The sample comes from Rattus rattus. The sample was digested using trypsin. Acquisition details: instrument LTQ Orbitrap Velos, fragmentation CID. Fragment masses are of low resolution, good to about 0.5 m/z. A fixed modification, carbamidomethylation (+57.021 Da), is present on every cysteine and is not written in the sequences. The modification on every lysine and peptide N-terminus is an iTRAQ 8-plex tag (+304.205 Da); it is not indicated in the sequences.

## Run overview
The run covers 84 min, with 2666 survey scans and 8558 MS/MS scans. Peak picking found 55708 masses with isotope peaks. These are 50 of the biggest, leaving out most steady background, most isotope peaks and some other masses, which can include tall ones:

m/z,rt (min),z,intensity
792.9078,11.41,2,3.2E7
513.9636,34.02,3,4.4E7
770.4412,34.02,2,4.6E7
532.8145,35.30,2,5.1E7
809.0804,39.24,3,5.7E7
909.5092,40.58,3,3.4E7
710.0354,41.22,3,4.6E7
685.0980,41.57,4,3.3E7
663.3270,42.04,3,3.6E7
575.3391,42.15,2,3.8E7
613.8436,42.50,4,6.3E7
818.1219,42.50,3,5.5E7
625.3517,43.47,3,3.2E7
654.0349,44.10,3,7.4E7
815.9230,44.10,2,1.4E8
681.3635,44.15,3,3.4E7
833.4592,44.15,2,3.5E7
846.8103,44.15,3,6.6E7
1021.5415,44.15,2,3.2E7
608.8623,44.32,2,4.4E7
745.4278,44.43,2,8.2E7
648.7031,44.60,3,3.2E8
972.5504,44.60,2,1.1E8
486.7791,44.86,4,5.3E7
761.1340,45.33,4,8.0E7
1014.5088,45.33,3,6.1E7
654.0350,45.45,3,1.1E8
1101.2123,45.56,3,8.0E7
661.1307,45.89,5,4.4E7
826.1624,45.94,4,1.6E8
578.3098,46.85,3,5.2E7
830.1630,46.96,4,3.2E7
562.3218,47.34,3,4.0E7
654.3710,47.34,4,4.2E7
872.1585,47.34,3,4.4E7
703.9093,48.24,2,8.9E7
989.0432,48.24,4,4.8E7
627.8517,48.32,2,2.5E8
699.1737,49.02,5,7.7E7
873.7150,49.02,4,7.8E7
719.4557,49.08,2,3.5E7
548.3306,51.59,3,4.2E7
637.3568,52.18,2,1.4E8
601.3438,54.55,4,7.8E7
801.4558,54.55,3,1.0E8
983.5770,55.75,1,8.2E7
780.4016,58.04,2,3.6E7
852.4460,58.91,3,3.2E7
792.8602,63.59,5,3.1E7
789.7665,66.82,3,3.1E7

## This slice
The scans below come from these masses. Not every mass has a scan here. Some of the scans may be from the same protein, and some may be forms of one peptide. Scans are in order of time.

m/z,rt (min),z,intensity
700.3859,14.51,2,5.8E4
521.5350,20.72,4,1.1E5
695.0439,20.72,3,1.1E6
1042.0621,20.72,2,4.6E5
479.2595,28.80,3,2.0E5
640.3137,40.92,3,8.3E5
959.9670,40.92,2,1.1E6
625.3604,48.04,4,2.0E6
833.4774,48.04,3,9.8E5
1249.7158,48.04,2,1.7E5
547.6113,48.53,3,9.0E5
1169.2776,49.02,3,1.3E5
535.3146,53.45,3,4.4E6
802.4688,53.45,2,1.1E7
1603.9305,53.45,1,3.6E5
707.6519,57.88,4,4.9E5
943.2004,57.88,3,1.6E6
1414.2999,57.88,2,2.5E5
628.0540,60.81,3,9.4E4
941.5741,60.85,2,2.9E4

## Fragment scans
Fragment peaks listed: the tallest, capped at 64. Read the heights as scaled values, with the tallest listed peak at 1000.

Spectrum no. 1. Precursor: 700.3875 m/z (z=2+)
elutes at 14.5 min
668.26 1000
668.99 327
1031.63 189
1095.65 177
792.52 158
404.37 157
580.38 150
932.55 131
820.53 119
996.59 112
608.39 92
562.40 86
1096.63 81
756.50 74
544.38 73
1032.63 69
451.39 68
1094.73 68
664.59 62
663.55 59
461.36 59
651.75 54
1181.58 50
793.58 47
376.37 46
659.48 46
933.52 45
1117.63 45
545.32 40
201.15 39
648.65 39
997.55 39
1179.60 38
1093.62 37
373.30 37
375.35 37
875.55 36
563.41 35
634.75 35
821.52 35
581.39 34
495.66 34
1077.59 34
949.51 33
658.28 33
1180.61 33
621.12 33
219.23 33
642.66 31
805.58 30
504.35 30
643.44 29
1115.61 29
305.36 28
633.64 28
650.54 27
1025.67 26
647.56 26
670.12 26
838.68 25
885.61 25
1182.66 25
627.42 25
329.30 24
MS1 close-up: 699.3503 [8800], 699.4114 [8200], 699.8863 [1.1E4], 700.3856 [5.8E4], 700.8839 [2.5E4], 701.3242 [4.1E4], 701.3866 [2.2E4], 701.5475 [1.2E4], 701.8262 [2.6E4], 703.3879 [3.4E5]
Fragment annotation: a1 376.37; b1 404.37; y1 451.39; b2 461.36; y2-18 562.40; y2 or a3 580.38; b3 608.39; y4 792.52; y4 M+1 793.58; b5 820.53; b5 M+1 821.52; b6 949.51; y6 996.59; y6 M+1 997.55
Peptide call: VGM(ox)PDEK
Reliability: 0.98
Competing matches: none
Protein: Chromodomain-helicase-DNA-binding protein 6 (Chd6, D3ZA12, Rattus norvegicus)

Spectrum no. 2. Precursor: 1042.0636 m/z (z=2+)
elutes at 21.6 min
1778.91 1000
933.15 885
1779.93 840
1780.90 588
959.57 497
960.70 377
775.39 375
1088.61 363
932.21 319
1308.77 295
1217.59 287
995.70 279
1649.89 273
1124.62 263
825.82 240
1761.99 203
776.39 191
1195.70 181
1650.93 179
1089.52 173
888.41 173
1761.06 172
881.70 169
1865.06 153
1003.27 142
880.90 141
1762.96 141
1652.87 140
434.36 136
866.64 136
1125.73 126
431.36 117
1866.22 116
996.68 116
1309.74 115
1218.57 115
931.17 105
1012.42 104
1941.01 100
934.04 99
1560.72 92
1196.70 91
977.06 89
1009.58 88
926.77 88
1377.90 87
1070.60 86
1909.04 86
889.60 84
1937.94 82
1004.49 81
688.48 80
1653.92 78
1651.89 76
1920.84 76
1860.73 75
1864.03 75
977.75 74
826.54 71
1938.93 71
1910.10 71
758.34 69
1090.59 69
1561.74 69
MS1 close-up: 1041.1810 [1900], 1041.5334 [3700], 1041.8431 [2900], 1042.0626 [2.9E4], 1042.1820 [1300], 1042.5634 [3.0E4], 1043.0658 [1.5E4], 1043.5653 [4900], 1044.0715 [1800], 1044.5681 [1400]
Fragment annotation: y3 431.36; b1 434.36; y5 688.48; y6-17 758.34; y6 775.39; y6 M+1 776.39; b2 866.64; y7 888.41; y7 M+1 889.60; y8 959.57; y8 M+1 960.70; b3-18 977.75; b3 995.70; b3 M+1 996.68; y9-18 1070.60; y9 1088.61; y9 M+1 1089.52; b4 1124.62; b4 M+1 1125.73; b5 1195.70; b5 M+1 1196.70; y10 1217.59; y10 M+1 1218.57; b6 1308.77; b6 M+1 1309.74; y11 1649.89; y11 M+1 1650.93; b9 1652.87; b9 M+1 1653.92; b11 1909.04; b11 M+1 1910.10
Peptide call: EKEEALSQEQQR
Reliability: 0.99
Competing matches: none
Protein: Huntingtin-interacting protein 1-related protein (Hip1r, Q99PW9, Rattus norvegicus)

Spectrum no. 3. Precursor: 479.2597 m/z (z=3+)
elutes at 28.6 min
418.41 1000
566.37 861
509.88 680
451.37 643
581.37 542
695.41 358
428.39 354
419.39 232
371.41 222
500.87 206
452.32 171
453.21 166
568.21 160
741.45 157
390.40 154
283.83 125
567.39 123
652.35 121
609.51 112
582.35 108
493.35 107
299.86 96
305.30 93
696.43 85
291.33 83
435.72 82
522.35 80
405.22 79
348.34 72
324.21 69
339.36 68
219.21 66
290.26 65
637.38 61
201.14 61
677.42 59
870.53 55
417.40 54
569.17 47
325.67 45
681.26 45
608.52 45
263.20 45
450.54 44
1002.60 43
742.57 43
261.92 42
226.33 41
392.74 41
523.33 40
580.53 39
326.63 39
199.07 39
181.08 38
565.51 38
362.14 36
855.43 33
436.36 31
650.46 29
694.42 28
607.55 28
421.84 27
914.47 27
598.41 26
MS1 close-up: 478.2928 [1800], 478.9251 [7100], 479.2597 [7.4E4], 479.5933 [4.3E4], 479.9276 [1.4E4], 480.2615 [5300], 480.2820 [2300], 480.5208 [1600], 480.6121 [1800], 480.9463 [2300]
Fragment annotation: y4^2+ 392.74; y1 451.37; y2 522.35; y3 637.38; b3 652.35; b5 914.47
Peptide call: M(ox)AQ(deam)FDAK
Reliability: 0.75
Competing matches: something unlisted, 0.25
Protein: Elongation factor 1-gamma (Eef1g, Q68FR6, Rattus norvegicus), if the peptide is right

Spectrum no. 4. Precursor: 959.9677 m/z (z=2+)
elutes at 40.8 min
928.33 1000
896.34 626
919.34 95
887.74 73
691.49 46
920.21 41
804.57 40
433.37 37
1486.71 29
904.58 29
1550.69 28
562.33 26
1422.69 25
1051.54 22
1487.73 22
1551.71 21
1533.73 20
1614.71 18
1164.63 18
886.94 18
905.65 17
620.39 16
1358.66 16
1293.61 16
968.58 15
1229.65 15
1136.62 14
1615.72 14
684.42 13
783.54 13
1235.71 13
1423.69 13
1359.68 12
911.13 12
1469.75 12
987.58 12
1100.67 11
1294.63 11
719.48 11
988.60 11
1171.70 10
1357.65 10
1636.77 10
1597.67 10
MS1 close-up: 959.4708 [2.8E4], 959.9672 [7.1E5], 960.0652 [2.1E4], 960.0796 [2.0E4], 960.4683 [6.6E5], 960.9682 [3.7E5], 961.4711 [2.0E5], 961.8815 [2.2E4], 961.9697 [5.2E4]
Fragment annotation: b1 433.37; b2 562.33; y5 684.42; b3 691.49; b4 804.57; b7 1136.62; b8 1235.71; y12 1486.71; y12 M+1 1487.73
Peptide call: QEELM(ox)GQVNTFM(ox)R
Reliability: 0.90
Competing matches: none
Protein: Deoxyguanosine kinase (Dguok, A0A0G2K478, Rattus norvegicus)

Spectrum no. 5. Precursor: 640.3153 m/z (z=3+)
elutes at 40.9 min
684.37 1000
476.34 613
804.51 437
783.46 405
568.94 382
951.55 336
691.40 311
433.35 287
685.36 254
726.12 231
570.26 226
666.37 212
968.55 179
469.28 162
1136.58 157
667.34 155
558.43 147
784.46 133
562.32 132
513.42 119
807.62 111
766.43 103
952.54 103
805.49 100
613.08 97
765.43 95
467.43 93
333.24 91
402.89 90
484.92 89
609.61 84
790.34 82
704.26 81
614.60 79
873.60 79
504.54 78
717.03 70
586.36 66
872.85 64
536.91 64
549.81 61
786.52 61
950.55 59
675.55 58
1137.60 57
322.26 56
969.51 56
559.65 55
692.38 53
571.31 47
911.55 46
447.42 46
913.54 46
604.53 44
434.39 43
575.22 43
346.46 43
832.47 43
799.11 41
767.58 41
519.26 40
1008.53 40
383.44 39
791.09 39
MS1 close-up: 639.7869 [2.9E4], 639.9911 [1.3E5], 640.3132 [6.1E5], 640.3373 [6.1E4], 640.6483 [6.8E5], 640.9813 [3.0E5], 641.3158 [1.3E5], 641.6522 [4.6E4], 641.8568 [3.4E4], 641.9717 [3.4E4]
The same neutral mass as scan 4, in a different charge state and at about the same time. Shared peaks include that scan's b1, b2, b3, b4, b7 and y5.
Fragment annotation: y2 322.26; b4^2+ 402.89; b1 433.35; b1 M+1 434.39; y3 469.28; y8^2+ 484.92; y9^2+ 558.43; b2 562.32; b7^2+ 568.94; y4 570.26; y4 M+1 571.31; b8-18^2+ 609.61; y5-18 or b9-18^2+ 666.37; b9^2+ 675.55; y5 684.37; y5 M+1 685.36; b3 691.40; b3 M+1 692.38; b10-18^2+ 717.03; b10^2+ 726.12; y6-18 765.43; y6-17 766.43; y6-17 M+1 767.58; y6 783.46; y6 M+1 784.46; b4-18 786.52; b4 804.51; b4 M+1 805.49; y7 911.55; y8-18 950.55; b5 951.55; b5 M+1 952.54; y8 968.55; y8 M+1 969.51; b6 1008.53; b7 1136.58; b7 M+1 1137.60
Peptide call: QEELM(ox)GQVNTFM(ox)R
Reliability: 0.99
Competing matches: none
Protein: Deoxyguanosine kinase (Dguok, A0A0G2K478, Rattus norvegicus)

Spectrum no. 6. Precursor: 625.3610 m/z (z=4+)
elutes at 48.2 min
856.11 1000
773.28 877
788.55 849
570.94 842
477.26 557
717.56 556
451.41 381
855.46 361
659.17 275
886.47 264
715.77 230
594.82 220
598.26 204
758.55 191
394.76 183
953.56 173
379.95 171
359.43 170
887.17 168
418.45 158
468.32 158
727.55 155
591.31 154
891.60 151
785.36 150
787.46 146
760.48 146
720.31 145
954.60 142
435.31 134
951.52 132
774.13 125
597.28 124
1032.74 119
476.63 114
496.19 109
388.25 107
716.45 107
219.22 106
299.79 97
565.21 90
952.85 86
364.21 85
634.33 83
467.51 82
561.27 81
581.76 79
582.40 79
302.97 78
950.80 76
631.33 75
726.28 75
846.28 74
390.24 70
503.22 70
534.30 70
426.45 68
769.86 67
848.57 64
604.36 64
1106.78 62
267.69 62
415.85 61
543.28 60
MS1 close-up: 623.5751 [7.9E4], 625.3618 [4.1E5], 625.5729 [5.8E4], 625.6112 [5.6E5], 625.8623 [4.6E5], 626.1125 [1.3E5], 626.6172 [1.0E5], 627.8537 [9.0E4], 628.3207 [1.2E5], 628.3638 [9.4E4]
Fragment annotation: y2^2+ 299.79; a1 390.24; b1 418.45; y1 451.41; y5^2+ 477.26; y7-18^2+ 582.40; y7^2+ 591.31; y2 598.26; b3 604.36; b8^2+ 716.45; b4 717.56; y3 727.55; b9^2+ 773.28; b5 788.55; y9^2+ 856.11; b11^2+ 886.47; y10^2+ 891.60; b12^2+ 951.52; y5 953.56
Peptide call: IEGLAPKLDPEEM(ox)K
Reliability: 0.99
Competing matches: none
Protein: RCG54790, isoform CRA_c (Tomm5, A6IJ86, Rattus norvegicus)

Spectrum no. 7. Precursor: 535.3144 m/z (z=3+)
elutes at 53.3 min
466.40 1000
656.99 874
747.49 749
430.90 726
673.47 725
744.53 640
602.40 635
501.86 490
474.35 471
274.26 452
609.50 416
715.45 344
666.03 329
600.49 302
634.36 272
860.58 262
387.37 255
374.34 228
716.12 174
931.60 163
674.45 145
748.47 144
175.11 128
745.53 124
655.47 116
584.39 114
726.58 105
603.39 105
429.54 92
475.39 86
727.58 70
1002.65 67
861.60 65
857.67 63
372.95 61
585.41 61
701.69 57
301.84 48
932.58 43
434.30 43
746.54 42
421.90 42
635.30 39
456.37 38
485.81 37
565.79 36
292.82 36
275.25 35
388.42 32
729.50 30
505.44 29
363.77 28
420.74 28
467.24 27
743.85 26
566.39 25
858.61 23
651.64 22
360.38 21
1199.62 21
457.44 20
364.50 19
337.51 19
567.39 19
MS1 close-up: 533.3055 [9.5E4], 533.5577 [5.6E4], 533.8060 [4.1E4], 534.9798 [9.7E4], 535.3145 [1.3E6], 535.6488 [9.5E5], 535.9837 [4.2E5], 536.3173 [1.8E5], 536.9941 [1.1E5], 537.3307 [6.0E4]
Fragment annotation: y1 175.11; y2 274.26; y5^2+ 301.84; y7-18^2+ 363.77; y7^2+ 372.95; b4^2+ 374.34; y3 387.37; y3 M+1 388.42; y8^2+ 429.54; b5^2+ 430.90; b1 434.30; y4-18 456.37; b6^2+ 466.40; y4 474.35; y4 M+1 475.39; y9^2+ 485.81; b7^2+ 501.86; b2 505.44; b8^2+ 565.79; y5-18 584.39; b9-18^2+ 600.49; y5 602.40; y5 M+1 603.39; b9^2+ 609.50; b3 634.36; b3 M+1 635.30; y6-18 655.47; b10-18^2+ 656.99; b10^2+ 666.03; y6 673.47; y6 M+1 674.45; b11^2+ 715.45; y7-18 726.58; b4-18 729.50; y7 744.53; y7 M+1 745.53; b4 747.49; b4 M+1 748.47; y8 857.67; y8 M+1 858.61; b5 860.58; b5 M+1 861.60; b6 931.60; b6 M+1 932.58; b7 1002.65; b9-18 1199.62
Peptide call: EAELLAAQSLVR
Reliability: 0.99
Competing matches: none
Protein: Huntingtin-interacting protein 1-related protein (Hip1r, Q99PW9, Rattus norvegicus)

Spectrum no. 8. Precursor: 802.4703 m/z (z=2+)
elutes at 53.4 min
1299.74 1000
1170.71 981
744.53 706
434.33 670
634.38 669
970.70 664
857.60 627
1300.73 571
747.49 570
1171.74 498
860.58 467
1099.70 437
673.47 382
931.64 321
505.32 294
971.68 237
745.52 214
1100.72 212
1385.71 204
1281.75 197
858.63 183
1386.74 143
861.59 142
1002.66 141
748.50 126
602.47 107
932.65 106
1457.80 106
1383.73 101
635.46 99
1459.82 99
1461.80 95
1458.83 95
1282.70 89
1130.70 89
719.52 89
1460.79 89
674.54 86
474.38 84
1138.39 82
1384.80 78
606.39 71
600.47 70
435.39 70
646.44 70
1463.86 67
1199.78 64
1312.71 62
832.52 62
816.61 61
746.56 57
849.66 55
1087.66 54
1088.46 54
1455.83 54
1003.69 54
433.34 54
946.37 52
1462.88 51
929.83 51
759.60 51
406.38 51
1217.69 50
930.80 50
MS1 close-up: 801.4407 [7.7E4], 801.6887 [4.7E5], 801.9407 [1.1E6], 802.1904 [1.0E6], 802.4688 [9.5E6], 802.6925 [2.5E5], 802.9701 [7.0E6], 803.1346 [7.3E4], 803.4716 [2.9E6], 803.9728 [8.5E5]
Same neutral mass as scan 7, in a different charge state and at about the same time. The peaks in common include scan 7's b5, b6, b7, y4, y5, y6, y7 and y8.
Fragment annotation: a1 406.38; b1 434.33; b1 M+1 435.39; y4 474.38; b2 505.32; y5 602.47; a3 606.39; b3 634.38; b3 M+1 635.46; y6 673.47; y6 M+1 674.54; a4 719.52; y7 744.53; y7 M+1 745.52; b4 747.49; b4 M+1 748.50; a5 832.52; y8 857.60; y8 M+1 858.63; b5 860.58; b5 M+1 861.59; b6 931.64; b6 M+1 932.65; y9 970.70; y9 M+1 971.68; b7 1002.66; b7 M+1 1003.69; y10 1099.70; y10 M+1 1100.72; b8 1130.70; y11 1170.71; y11 M+1 1171.74; b9-18 1199.78; b9 1217.69; b10-18 1312.71
Peptide call: EAELLAAQSLVR
Reliability: 0.99
Competing matches: none
Protein: Huntingtin-interacting protein 1-related protein (Hip1r, Q99PW9, Rattus norvegicus)

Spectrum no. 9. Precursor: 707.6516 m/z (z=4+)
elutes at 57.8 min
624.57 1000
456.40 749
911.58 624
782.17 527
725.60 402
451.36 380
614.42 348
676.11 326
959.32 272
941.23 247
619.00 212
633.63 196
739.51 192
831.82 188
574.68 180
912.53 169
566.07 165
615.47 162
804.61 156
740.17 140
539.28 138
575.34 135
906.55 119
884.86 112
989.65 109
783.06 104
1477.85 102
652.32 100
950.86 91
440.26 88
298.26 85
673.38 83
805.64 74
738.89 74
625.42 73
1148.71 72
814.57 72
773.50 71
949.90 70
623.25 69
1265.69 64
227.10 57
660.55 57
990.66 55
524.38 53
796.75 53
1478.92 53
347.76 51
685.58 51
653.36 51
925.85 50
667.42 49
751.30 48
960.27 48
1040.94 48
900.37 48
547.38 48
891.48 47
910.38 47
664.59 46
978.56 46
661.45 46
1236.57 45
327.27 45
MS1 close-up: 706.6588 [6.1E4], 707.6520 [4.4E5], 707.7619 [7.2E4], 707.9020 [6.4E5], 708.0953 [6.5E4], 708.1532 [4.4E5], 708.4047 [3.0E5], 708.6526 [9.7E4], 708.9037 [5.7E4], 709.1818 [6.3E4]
Fragment annotation: y1 451.36; y5^2+ 456.40; y2 614.42; y2 M+1 615.47; y8^2+ 619.00; b10-18^2+ 624.57; b10^2+ 633.63; y3-18 667.42; b4-18 673.38; y9^2+ 676.11; y3 685.58; y10^2+ 725.60; b12^2+ 739.51; y11^2+ 782.17; b13^2+ 796.75; b5 804.61; b5 M+1 805.64; y4 814.57; y12^2+ 831.82; b6 891.48; y5 911.58; y5 M+1 912.53; y14^2+ 925.85; b16^2+ 959.32; b7 978.56; b9-18 1148.71; y8 1236.57; b10 1265.69; b12 1477.85; b12 M+1 1478.92
Peptide call: SLSVLSSSTVLVNPDIPEAYK
Reliability: 0.99
Competing matches: none
Protein: Replication protein A subunit (Rpa1, Q7TP21, Rattus norvegicus)

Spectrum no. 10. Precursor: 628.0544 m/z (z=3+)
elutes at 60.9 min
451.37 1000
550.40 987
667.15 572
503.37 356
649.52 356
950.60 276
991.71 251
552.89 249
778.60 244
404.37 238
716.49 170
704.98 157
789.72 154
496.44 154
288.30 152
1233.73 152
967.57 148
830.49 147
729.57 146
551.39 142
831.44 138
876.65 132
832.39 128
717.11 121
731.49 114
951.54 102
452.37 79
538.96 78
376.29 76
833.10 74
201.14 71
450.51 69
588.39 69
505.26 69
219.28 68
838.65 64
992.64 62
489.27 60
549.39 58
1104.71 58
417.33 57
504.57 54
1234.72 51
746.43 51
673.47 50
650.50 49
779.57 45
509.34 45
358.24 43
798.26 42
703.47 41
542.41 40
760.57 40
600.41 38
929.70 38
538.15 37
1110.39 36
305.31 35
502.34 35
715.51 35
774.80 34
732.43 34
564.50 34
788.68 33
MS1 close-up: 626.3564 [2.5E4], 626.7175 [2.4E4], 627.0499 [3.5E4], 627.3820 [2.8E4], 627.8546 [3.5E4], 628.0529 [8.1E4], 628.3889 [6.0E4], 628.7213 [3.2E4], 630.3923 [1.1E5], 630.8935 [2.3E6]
Fragment annotation: a1 376.29; b1 404.37; y1 451.37; y1 M+1 452.37; b6^2+ 496.44; b2 503.37; b2 M+1 504.57; y2 550.40; y2 M+1 551.39; b7^2+ 552.89; y3 649.52; y3 M+1 650.50; b9^2+ 667.15; b10^2+ 716.49; b4 729.57; y4-18 760.57; y4 778.60; y4 M+1 779.57; b5 876.65; b6 991.71; b6 M+1 992.64; b7 1104.71; b8 1233.73; b8 M+1 1234.72
Peptide call: VVILM(ox)DLEVVK
Reliability: 0.99
Competing matches: none
Protein: Replication protein A subunit (Rpa1, Q7TP21, Rattus norvegicus)

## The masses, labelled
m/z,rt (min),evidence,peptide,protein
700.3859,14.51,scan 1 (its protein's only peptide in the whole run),VGM(ox)PDEK,Chd6 (rests on one peptide)
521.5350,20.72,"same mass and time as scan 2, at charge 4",EKEEALSQEQQR,Hip1r
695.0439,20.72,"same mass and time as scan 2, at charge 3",EKEEALSQEQQR,Hip1r
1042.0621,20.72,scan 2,EKEEALSQEQQR,Hip1r
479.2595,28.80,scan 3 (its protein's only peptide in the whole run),M(ox)AQ(deam)FDAK (uncertain),"Eef1g, if the peptide is right (rests on one peptide)"
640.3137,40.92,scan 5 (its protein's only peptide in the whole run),QEELM(ox)GQVNTFM(ox)R,Dguok (rests on one peptide)
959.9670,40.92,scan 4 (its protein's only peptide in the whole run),QEELM(ox)GQVNTFM(ox)R,Dguok (rests on one peptide)
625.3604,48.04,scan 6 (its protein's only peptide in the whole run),IEGLAPKLDPEEM(ox)K,Tomm5 (rests on one peptide)
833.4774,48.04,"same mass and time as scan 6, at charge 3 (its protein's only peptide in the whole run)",IEGLAPKLDPEEM(ox)K,Tomm5 (rests on one peptide)
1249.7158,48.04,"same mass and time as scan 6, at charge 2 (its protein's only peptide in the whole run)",IEGLAPKLDPEEM(ox)K,Tomm5 (rests on one peptide)
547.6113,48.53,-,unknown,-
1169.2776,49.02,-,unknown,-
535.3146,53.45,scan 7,EAELLAAQSLVR,Hip1r
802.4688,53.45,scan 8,EAELLAAQSLVR,Hip1r
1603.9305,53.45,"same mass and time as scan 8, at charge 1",EAELLAAQSLVR,Hip1r
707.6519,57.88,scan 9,SLSVLSSSTVLVNPDIPEAYK,Rpa1
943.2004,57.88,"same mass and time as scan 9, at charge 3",SLSVLSSSTVLVNPDIPEAYK,Rpa1
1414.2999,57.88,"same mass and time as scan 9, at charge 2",SLSVLSSSTVLVNPDIPEAYK,Rpa1
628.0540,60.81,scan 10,VVILM(ox)DLEVVK,Rpa1
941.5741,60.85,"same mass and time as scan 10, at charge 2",VVILM(ox)DLEVVK,Rpa1

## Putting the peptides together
- Scans 2, 7 and 8: 2 peptides of Huntingtin-interacting protein 1-related protein (Hip1r, Q99PW9, Rattus norvegicus). These scans cover residues 579-602 of its 1079 residues.
- Scans 9 and 10: 2 peptides of Replication protein A subunit (Rpa1, Q7TP21, Rattus norvegicus). These scans cover residues 80-90 and 377-397 of its 680 residues.